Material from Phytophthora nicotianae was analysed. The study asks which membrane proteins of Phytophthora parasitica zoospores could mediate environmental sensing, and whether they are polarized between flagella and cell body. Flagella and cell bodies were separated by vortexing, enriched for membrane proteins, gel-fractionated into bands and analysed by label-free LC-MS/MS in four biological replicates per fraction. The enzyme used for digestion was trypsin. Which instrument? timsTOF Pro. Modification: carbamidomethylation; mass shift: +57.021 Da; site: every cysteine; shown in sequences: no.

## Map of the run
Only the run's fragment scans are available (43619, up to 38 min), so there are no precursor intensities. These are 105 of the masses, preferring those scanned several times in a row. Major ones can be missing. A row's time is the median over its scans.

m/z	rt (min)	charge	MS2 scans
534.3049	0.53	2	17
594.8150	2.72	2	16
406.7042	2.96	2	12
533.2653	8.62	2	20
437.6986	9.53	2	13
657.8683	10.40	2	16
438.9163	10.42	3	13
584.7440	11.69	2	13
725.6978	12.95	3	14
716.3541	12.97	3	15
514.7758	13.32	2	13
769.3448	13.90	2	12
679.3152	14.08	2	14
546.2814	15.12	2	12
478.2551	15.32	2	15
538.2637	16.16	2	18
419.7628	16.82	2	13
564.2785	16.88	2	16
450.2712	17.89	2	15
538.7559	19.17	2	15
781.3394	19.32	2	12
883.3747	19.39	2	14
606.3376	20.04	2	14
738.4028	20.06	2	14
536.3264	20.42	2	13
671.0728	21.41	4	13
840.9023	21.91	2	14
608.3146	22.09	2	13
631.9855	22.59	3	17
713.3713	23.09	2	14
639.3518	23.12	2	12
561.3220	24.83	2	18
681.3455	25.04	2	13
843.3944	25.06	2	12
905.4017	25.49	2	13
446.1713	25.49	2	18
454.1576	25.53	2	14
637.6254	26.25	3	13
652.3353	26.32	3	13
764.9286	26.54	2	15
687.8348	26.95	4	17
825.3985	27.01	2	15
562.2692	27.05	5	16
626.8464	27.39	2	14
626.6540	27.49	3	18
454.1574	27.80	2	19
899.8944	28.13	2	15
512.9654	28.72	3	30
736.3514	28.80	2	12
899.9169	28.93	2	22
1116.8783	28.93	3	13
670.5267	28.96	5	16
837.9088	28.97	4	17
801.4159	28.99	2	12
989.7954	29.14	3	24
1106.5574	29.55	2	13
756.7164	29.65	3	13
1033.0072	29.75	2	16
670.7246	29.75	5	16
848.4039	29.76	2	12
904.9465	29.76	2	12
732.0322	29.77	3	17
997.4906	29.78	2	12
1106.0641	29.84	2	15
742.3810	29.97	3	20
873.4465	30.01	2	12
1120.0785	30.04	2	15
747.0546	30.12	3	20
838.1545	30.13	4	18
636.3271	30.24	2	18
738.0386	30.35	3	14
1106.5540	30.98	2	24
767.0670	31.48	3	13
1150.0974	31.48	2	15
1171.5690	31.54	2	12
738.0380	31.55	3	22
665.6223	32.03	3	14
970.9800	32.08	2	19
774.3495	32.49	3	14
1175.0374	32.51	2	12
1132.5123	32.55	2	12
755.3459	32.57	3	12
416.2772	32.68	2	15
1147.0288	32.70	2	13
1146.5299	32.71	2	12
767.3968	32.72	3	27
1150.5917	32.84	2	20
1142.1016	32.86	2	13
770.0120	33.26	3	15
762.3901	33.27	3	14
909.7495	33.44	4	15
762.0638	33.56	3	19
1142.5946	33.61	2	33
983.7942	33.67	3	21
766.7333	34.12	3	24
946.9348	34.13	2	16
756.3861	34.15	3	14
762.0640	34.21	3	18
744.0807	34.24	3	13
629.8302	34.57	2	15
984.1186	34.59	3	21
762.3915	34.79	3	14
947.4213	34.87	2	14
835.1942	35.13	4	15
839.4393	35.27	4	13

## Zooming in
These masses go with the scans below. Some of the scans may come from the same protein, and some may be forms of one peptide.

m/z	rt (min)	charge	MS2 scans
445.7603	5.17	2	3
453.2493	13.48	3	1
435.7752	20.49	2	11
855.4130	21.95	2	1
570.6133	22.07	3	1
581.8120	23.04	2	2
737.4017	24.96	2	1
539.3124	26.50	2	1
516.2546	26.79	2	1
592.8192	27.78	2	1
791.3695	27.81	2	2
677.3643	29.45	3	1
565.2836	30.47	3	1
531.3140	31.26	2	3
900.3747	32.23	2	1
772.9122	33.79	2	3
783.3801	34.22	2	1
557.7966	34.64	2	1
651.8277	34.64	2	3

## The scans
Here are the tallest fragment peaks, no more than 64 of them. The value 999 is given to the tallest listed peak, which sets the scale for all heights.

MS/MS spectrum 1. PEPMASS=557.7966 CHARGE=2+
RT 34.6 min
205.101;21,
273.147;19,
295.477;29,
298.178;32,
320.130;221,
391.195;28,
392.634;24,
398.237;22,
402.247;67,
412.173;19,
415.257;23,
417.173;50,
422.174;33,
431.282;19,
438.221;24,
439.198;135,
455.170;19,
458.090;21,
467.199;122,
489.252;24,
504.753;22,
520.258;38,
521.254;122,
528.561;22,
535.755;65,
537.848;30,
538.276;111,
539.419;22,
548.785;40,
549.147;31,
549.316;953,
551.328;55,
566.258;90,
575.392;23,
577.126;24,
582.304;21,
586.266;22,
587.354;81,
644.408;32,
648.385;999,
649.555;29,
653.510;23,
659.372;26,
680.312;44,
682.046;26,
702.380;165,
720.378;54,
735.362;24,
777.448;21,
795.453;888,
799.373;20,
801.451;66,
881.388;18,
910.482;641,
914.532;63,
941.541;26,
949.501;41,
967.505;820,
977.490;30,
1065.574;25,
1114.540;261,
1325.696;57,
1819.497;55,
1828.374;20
First choice: FGDFVFNIR
Confidence: strong
Runners-up: none
From: BAP29/BAP31 transmembrane domain-containing protein (L917_15935, W2KG55)
Labelled peaks: 205.101: b2 | 320.130: b3 | 398.237: y6++ | 402.247: y3 | 439.198: a4 | 467.199: b4 | 548.785: precursor-H2O++ | 549.316: y4 | 566.258: b5 | 648.385: y5 | 795.453: y6 | 910.482: y7 | 949.501: y8-H2O | 967.505: y8

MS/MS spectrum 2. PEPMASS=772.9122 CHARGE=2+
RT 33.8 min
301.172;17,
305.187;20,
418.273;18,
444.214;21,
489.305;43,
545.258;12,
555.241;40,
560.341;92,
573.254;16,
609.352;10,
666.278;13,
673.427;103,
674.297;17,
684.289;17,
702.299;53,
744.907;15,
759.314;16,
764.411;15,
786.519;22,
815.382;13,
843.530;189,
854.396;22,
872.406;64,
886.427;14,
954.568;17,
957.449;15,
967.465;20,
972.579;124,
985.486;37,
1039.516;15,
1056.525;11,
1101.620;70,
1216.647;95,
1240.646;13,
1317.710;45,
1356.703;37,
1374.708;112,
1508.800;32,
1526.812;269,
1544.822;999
First choice: GLGTDEEGLIAALGTK
Confidence: very strong
Runners-up: none
From: Annexin (L914_10657, W2N676)
Labelled peaks: 305.187: y3 | 418.273: y4 | 444.214: b5 | 489.305: y5 | 545.258: a6 | 555.241: b6-H2O | 560.341: y6 | 573.254: b6 | 673.427: y7 | 684.289: b7-H2O | 702.299: b7 | 759.314: b8 | 764.411: precursor-NH3++ | 786.519: y8 | 843.530: y9 | 854.396: b9-H2O | 872.406: b9 | 954.568: y10-H2O | 967.465: b10-H2O | 972.579: y10 | 985.486: b10 | 1056.525: b11 | 1101.620: y11 | 1216.647: y12 | 1240.646: b13 | 1317.710: y13 | 1356.703: y14-H2O | 1374.708: y14 | 1544.822: precursor

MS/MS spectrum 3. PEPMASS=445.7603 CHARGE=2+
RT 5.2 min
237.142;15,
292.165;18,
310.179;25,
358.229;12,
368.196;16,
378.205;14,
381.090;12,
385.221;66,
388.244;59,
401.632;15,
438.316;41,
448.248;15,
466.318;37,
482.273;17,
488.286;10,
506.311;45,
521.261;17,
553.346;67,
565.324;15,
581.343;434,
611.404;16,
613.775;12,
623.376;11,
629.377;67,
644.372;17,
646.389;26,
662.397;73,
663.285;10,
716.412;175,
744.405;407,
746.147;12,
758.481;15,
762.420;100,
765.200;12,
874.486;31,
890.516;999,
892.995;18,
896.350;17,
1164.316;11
First choice: DIRPVYK
Confidence: very strong
Runners-up: none
From: Annexin (L914_10657, W2N676)
Labelled peaks: 292.165: y2-H2O | 310.179: y2 | 368.196: b3-NH3 | 385.221: b3 | 388.244: y6++ | 466.318: internal-IRPV | 482.273: b4 | 488.286: y4-H2O | 553.346: a5 | 581.343: b5 | 662.397: y5 | 716.412: a6 | 744.405: b6 | 890.516: precursor

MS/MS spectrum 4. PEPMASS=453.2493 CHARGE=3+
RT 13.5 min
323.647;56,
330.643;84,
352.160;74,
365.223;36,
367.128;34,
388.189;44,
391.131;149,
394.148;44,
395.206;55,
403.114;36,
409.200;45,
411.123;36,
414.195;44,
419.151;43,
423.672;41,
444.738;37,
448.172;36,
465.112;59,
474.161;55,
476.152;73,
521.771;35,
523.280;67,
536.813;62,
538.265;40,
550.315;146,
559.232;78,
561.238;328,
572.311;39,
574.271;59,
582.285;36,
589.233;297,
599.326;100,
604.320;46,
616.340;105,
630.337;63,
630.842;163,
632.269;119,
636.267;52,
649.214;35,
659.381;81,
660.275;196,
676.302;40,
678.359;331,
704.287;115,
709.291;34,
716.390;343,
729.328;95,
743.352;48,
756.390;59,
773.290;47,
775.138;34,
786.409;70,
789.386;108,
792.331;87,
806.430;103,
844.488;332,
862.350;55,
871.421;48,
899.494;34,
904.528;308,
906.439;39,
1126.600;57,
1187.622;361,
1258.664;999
First choice: VADDLKGEVNVAK
Confidence: strong
Runners-up: none
From: Disulfide-isomerase protein (AM587_10004515, W2HLE7)
Labelled peaks: 536.813: y10++ | 659.381: y6 | 716.390: y7 | 844.488: y8 | 1187.622: y11 | 1258.664: y12

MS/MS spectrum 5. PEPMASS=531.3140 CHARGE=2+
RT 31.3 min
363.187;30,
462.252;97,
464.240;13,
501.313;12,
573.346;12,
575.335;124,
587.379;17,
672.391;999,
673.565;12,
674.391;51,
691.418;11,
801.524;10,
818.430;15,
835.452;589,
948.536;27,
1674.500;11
First choice: LIYPIVMGR
Confidence: very strong
Runners-up: none
From: Annexin (L914_10657, W2N676)
Labelled peaks: 363.187: y3 | 462.252: y4 | 575.335: y5 | 672.391: y6 | 818.430: y7-NH3 | 835.452: y7 | 948.536: y8

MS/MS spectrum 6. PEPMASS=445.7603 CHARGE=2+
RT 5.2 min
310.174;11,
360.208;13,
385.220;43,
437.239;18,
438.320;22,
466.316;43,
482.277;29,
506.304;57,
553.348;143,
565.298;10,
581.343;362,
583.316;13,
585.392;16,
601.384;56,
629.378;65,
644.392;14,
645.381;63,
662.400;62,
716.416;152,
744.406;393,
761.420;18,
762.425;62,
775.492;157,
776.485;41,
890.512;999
Same precursor as scan 3 and at about the same time. The peaks in common include that scan's b3, b4, b5, b6, y2 and y5.
First choice: DIRPVYK
Confidence: very strong
Runners-up: none
From: Annexin (L914_10657, W2N676)
Labelled peaks: 310.174: y2 | 385.220: b3 | 437.239: precursor-NH3++ | 466.316: internal-IRPV | 482.277: b4 | 506.304: y4 | 553.348: a5 | 581.343: b5 | 645.381: y5-NH3 | 662.400: y5 | 716.416: a6 | 744.406: b6 | 775.492: y6 | 890.512: precursor

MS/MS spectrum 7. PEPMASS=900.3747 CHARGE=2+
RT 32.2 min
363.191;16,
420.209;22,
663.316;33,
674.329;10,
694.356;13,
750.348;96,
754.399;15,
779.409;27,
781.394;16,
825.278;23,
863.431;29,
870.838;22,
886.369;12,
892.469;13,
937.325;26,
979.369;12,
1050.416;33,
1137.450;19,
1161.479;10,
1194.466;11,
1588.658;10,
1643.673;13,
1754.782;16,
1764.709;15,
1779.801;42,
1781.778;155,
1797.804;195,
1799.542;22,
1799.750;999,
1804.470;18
First choice: unknown

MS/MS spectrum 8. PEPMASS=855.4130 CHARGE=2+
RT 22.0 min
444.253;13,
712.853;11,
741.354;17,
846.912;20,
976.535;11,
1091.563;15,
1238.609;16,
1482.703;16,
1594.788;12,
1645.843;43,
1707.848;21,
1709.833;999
First choice: DLGSVM(ox)DSELSGDLKK
Confidence: strong
Runners-up: none
From: Annexin (L914_10657, W2N676)
Labelled peaks: 712.853: y13++ | 741.354: y14++ | 846.912: precursor-NH3++ | 976.535: y9 | 1091.563: y10 | 1238.609: y11 | 1594.788: y15 | 1709.833: precursor

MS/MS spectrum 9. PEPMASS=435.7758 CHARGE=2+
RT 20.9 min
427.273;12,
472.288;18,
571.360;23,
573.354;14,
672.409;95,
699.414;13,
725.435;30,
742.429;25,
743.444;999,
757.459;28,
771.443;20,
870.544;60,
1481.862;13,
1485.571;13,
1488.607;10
First choice: no confident match

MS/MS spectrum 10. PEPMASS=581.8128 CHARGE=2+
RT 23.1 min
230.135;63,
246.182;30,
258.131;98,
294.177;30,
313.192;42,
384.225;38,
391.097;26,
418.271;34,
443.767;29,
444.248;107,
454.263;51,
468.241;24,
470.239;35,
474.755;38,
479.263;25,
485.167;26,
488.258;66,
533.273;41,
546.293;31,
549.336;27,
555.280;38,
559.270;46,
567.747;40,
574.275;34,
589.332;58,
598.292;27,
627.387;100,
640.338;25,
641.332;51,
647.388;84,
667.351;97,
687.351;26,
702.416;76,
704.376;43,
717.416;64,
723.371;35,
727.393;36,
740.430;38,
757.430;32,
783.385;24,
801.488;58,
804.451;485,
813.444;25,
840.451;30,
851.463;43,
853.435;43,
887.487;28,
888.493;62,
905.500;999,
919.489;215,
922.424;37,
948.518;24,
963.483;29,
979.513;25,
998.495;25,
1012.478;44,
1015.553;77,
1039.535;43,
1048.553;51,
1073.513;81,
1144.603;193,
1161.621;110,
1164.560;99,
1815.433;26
First choice: AWTSADLATVK
Confidence: strong
Runners-up: none
From: Dynein-1, subspecies f (L914_13815, W2KQW1)
Labelled peaks: 246.182: y2 | 418.271: y4 | 444.248: y9-H2O++ | 546.293: y10++ | 717.416: y7 | 804.451: y8 | 887.487: y9-H2O | 905.500: y9 | 998.495: b10-H2O
Another precursor seems to contribute: VDM(ox)VIESVVR (2+), giving 589.332: y5 | 702.416: y6 | 801.488: y7 | 948.518: y8

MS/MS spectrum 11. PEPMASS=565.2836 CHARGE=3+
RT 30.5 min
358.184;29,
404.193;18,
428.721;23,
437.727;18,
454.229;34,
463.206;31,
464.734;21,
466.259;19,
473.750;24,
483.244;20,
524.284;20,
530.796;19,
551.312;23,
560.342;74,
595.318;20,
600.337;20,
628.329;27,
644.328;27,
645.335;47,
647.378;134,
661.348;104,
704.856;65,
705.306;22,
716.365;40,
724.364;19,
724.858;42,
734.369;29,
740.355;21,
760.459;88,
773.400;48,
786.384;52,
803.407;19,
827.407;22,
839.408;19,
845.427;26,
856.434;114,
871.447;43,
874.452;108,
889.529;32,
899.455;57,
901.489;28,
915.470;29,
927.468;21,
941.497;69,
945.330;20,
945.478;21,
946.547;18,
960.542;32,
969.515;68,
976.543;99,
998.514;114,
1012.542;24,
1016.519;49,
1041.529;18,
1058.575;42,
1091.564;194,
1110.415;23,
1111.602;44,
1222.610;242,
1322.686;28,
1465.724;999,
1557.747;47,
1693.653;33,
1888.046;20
Relative to scan 8, the neutral mass is about 15.98 Da lighter. Recurring here: that scan's y9 and y10. Moved by the same mass, divided by the ion's charge: scan 8's y11 to 1222.610, y13++ to 704.856.
First choice: DLGSVMDSELSGDLKK
Confidence: very strong
Runners-up: none
From: Annexin (L914_10657, W2N676)
Labelled peaks: 454.229: b5-H2O | 560.342: y5 | 647.378: y6 | 661.348: y12++ | 704.856: y13++ | 724.364: y14-H2O++ | 724.858: y14-NH3++ | 760.459: y7 | 976.543: y9 | 1091.564: y10 | 1222.610: y11 | 1465.724: y14

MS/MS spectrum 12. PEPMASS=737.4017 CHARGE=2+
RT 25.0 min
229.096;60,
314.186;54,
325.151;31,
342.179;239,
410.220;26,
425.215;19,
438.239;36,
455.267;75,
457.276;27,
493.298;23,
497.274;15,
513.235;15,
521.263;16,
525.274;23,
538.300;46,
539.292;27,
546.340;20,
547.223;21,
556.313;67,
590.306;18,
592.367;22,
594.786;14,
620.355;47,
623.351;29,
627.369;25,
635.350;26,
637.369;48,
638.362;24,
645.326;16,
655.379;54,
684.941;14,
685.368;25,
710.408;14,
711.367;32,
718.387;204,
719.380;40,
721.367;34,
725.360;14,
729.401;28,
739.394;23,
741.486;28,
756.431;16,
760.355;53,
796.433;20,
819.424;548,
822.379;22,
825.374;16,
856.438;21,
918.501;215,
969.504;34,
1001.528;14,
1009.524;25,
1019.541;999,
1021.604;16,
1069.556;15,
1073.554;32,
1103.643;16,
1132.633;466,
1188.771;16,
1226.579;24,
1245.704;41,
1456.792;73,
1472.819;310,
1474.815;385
First choice: NNLITVTGDASQIK
Confidence: strong
Runners-up: none
From: Uncharacterized protein (L917_13163, W2KTM8)
Labelled peaks: 229.096: b2 | 314.186: a3 | 325.151: b3-NH3 | 342.179: b3 | 410.220: y8++ | 438.239: b4-NH3 | 455.267: b4 | 457.276: y4-H2O | 538.300: b5-H2O | 539.292: b5-NH3 | 556.313: b5 | 623.351: y12++ | 637.369: b6-H2O | 638.362: b6-NH3 | 655.379: b6 | 718.387: y7 | 739.394: b7-NH3 | 756.431: b7 | 796.433: b8-NH3 | 819.424: y8 | 918.501: y9 | 1001.528: y10-H2O | 1019.541: y10 | 1132.633: y11 | 1245.704: y12

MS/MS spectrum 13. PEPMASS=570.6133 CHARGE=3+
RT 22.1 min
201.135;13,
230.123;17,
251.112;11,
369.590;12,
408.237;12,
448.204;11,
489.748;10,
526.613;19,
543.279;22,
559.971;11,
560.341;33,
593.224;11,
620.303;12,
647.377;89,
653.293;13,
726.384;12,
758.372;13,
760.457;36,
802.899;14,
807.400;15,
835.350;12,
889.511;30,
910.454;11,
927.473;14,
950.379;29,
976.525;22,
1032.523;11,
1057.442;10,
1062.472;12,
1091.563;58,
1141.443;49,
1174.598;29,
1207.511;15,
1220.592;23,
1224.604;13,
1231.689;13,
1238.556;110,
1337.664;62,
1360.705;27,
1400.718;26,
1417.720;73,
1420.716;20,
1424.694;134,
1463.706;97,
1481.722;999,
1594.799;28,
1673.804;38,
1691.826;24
The same neutral mass as scan 8, in a different charge state and at about the same time. Recurring here: scan 8's y9, y10 and y15.
First choice: DLGSVM(ox)DSELSGDLKK
Confidence: very strong
Runners-up: none
From: Annexin (L914_10657, W2N676)
Labelled peaks: 560.341: y5 | 647.377: y6 | 760.457: y7 | 889.511: y8 | 950.379: b9 | 976.525: y9 | 1091.563: y10 | 1174.598: y11-CH4SO | 1207.511: b12 | 1220.592: y11-H2O | 1337.664: y12 | 1360.705: y13-CH4SO | 1417.720: y14-CH4SO | 1424.694: y13 | 1463.706: y14-H2O | 1481.722: y14 | 1594.799: y15

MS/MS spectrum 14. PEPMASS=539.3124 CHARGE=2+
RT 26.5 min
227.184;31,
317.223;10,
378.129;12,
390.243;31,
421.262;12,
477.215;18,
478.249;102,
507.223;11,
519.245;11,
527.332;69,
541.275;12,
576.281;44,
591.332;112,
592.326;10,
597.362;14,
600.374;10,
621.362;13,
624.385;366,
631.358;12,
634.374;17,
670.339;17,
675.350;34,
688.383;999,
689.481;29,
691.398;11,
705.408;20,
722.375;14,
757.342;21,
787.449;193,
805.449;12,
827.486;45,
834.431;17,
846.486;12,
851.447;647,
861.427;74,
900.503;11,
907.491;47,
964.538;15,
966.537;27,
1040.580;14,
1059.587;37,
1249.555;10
Relative to scan 5, this peptide measures about 16.00 Da heavier. Shifted by that mass: that scan's y4 to 478.249, y5 to 591.332, y6 to 688.383, y7 to 851.447, y8 to 964.538.
First choice: LIYPIVM(ox)GR
Confidence: very strong
Runners-up: none
From: Annexin (L914_10657, W2N676)
Labelled peaks: 390.243: b3 | 478.249: y4 | 527.332: y5-CH4SO | 591.332: y5 | 600.374: b5 | 624.385: y6-CH4SO | 688.383: y6 | 787.449: y7-CH4SO | 834.431: y7-NH3 | 846.486: b7 | 851.447: y7 | 964.538: y8

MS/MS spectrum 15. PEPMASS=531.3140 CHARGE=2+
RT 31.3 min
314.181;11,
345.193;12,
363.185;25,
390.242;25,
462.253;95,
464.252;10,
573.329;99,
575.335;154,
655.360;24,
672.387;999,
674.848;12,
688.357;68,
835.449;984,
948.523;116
Same precursor as scan 5 and at about the same time. Shared peaks include scan 5's y3, y4, y5, y6, y7 and y8.
First choice: LIYPIVMGR
Confidence: very strong
Runners-up: none
From: Annexin (L914_10657, W2N676)
Labelled peaks: 363.185: y3 | 390.242: b3 | 462.253: y4 | 575.335: y5 | 655.360: y6-NH3 | 672.387: y6 | 835.449: y7 | 948.523: y8

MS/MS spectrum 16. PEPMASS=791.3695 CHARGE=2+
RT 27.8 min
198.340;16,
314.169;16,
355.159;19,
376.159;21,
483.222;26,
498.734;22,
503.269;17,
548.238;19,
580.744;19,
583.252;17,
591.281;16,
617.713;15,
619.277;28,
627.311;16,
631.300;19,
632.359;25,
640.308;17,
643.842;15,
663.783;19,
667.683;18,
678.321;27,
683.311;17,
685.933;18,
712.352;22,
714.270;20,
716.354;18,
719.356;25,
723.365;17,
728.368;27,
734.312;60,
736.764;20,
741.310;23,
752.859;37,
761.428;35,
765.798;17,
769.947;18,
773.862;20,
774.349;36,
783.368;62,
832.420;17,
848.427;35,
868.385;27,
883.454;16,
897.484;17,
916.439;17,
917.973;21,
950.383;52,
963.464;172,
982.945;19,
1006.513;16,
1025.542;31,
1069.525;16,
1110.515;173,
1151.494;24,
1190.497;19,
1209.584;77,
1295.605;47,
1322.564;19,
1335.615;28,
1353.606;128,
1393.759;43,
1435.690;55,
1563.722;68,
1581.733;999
Compared with scan 13, this peptide measures about 128.09 Da lighter. Recurring here: that scan's b9. Shifted by that mass: that scan's y7 to 632.359 (y6 here), y9 to 848.427 (y8 here), y10 to 963.464 (y9 here), y12 to 1209.584 (y11 here), y14 to 1353.606 (y13 here).
First choice: DLGSVM(ox)DSELSGDLK
Confidence: very strong
Runners-up: none
From: Annexin (L914_10657, W2N676)
Labelled peaks: 355.159: b4-H2O | 591.281: a6 | 619.277: b6 | 632.359: y6 | 734.312: b7 | 848.427: y8 | 950.383: b9 | 963.464: y9 | 1110.515: y10 | 1209.584: y11 | 1322.564: b13 | 1335.615: y13-H2O | 1353.606: y13 | 1581.733: precursor

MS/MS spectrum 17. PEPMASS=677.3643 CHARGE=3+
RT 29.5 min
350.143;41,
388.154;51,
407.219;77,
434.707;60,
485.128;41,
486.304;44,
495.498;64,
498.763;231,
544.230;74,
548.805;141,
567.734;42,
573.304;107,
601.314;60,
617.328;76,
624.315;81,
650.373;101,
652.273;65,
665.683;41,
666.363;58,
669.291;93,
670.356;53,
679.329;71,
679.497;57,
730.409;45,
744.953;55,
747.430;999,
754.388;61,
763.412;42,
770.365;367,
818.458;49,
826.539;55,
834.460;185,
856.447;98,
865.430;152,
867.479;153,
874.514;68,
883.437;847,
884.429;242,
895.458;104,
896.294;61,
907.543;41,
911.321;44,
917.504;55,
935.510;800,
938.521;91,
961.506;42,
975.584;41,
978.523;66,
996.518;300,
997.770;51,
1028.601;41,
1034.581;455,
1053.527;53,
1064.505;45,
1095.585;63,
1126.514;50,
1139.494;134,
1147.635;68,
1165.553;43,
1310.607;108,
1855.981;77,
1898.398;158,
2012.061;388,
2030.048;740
First choice: EHEFINILVTSPPQHLR
Confidence: strong
Runners-up: none
From: Annexin (L914_10657, W2N676)
Labelled peaks: 498.763: b8++ | 650.373: y5 | 730.409: y6-NH3 | 747.430: y6 | 834.460: y7 | 865.430: b7-H2O | 883.437: b7 | 917.504: y8-H2O | 935.510: y8 | 996.518: b8 | 1034.581: y9 | 1095.585: b9 | 1855.981: b16

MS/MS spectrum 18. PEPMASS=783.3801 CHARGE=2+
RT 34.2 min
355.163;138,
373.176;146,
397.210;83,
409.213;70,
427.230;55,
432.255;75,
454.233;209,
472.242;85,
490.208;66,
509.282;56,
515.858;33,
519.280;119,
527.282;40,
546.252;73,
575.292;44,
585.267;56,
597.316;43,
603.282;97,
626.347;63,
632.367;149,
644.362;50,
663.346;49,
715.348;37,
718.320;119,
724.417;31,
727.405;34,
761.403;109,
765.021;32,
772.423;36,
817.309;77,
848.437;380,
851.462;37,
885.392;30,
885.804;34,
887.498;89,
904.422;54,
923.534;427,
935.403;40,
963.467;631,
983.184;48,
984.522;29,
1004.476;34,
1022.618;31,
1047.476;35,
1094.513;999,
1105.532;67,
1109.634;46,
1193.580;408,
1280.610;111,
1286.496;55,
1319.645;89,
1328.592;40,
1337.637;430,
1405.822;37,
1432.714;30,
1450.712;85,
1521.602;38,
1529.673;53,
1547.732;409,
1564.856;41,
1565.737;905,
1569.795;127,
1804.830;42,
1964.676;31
Compared with scan 16, this peptide measures about 15.98 Da lighter. Shared peaks include scan 16's y6, y8 and y9. Shifted by that mass: scan 16's b7 to 718.320, y10 to 1094.513, y11 to 1193.580, y13 to 1337.637.
First choice: DLGSVMDSELSGDLK
Confidence: very strong
Runners-up: none
From: Annexin (L914_10657, W2N676)
Labelled peaks: 355.163: b4-H2O | 373.176: b4 | 432.255: y4 | 454.233: b5-H2O | 472.242: b5 | 519.280: y5 | 575.292: a6 | 585.267: b6-H2O | 603.282: b6 | 632.367: y6 | 718.320: b7 | 761.403: y7 | 848.437: y8 | 963.467: y9 | 1047.476: b10 | 1094.513: y10 | 1193.580: y11 | 1280.610: y12 | 1319.645: y13-H2O | 1337.637: y13 | 1432.714: y14-H2O | 1450.712: y14 | 1565.737: precursor

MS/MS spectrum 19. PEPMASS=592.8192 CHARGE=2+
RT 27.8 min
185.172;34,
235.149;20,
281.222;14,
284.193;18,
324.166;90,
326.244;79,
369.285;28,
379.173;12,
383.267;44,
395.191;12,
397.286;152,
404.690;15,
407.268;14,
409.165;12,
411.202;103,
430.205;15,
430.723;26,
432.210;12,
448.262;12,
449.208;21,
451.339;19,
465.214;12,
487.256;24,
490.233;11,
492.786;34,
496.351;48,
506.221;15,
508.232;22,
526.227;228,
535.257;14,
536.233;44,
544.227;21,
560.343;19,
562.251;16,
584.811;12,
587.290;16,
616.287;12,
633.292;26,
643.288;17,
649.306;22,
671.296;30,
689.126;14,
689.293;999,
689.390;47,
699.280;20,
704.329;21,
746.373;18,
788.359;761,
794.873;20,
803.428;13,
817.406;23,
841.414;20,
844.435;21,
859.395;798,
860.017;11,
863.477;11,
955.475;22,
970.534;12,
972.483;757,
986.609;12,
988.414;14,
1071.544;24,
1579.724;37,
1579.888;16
First choice: LVLAVYDSPAH
Confidence: very strong
Runners-up: none
From: Annexin (L914_10657, W2N676)
Labelled peaks: 324.166: y3 | 326.244: b3 | 369.285: a4 | 383.267: internal-VLAV | 397.286: b4 | 411.202: y4 | 430.205: y8++ | 449.208: internal-AVYD | 496.351: b5 | 526.227: y5 | 689.293: y6 | 788.359: y7 | 859.395: y8 | 972.483: y9 | 1071.544: y10

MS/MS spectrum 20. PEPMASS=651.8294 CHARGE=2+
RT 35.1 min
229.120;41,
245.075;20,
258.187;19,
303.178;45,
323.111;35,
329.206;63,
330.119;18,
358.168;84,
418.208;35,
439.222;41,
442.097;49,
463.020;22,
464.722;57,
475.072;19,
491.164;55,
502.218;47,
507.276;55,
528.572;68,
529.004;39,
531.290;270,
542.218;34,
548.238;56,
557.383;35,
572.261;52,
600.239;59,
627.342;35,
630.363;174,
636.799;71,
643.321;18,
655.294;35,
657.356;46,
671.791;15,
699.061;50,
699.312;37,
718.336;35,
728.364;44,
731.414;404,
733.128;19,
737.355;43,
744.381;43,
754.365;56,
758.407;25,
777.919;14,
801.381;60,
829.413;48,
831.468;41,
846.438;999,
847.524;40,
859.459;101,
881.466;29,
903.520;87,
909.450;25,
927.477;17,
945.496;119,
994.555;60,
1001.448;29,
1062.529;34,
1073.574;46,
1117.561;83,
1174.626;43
First choice: EDLVDTVLDAGR
Confidence: very strong
Runners-up: none
From: HECT-type E3 ubiquitin transferase (AM587_10009882, A0A0W8CQY8)
Labelled peaks: 229.120: internal-DL | 245.075: b2 | 303.178: y3 | 358.168: b3 | 418.208: y4 | 439.222: b4-H2O | 531.290: y5 | 572.261: b5 | 630.363: y6 | 643.321: precursor-NH3++ | 655.294: b6-H2O | 731.414: y7 | 754.365: b7-H2O | 829.413: y8-NH3 | 846.438: y8 | 927.477: y9-H2O | 945.496: y9

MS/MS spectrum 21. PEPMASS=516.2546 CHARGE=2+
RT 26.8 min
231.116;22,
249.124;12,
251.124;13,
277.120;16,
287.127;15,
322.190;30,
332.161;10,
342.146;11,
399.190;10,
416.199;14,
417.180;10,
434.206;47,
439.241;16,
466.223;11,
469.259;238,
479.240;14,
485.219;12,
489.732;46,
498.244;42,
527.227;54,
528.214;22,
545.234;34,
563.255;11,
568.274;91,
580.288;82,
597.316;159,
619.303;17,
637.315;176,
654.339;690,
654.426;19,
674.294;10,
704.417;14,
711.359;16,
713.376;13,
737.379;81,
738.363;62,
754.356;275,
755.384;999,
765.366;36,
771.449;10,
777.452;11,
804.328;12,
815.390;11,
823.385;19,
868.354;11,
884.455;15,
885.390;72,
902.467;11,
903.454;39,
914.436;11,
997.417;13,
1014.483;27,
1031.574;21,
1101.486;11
First choice: EFTGQFFR
Confidence: very strong
Runners-up: none
From: Dynein-1, subspecies f (L914_13815, W2KQW1)
Labelled peaks: 249.124: a2 | 277.120: b2 | 322.190: y2 | 417.180: b4-H2O | 434.206: internal-FTGQ | 469.259: y3 | 545.234: b5-H2O | 563.255: b5 | 580.288: y4-NH3 | 597.316: y4 | 637.315: y5-NH3 | 654.339: y5 | 737.379: y6-H2O | 738.363: y6-NH3 | 755.384: y6 | 884.455: y7-H2O | 902.467: y7

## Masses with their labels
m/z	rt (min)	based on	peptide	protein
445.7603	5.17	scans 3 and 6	DIRPVYK	Annexin (W2N676)
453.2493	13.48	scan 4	VADDLKGEVNVAK	Disulfide-isomerase protein (W2HLE7)
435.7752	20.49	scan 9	unassigned	-
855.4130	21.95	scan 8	DLGSVM(ox)DSELSGDLKK	Annexin (W2N676)
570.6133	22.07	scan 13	DLGSVM(ox)DSELSGDLKK	Annexin (W2N676)
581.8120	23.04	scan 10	AWTSADLATVK	Dynein-1, subspecies f (W2KQW1)
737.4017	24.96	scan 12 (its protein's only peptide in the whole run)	NNLITVTGDASQIK	Uncharacterized protein (W2KTM8) (rests on one peptide)
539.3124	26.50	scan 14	LIYPIVM(ox)GR	Annexin (W2N676)
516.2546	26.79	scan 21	EFTGQFFR	Dynein-1, subspecies f (W2KQW1)
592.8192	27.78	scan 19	LVLAVYDSPAH	Annexin (W2N676)
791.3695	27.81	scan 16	DLGSVM(ox)DSELSGDLK	Annexin (W2N676)
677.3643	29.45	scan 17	EHEFINILVTSPPQHLR	Annexin (W2N676)
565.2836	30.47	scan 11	DLGSVMDSELSGDLKK	Annexin (W2N676)
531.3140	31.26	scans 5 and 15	LIYPIVMGR	Annexin (W2N676)
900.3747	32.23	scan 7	unassigned	-
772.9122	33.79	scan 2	GLGTDEEGLIAALGTK	Annexin (W2N676)
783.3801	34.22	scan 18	DLGSVMDSELSGDLK	Annexin (W2N676)
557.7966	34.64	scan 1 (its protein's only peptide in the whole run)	FGDFVFNIR	BAP29/BAP31 transmembrane domain-containing protein (W2KG55) (rests on one peptide)
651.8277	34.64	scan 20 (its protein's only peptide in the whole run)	EDLVDTVLDAGR	HECT-type E3 ubiquitin transferase (A0A0W8CQY8) (rests on one peptide)

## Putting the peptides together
- Scans 2, 3, 5, 6, 8, 11, 13, 14, 15, 16, 17, 18 and 19: 7 peptides of Annexin (L914_10657, W2N676). These scans cover residues 46-61, 125-133, 152-167, 209-225, 300-306 and 328-338 of its 338 residues.
- Scans 10 and 21: 2 peptides of Dynein-1, subspecies f (L914_13815, W2KQW1). These scans cover residues 27-37 and 128-135 of its 4556 residues.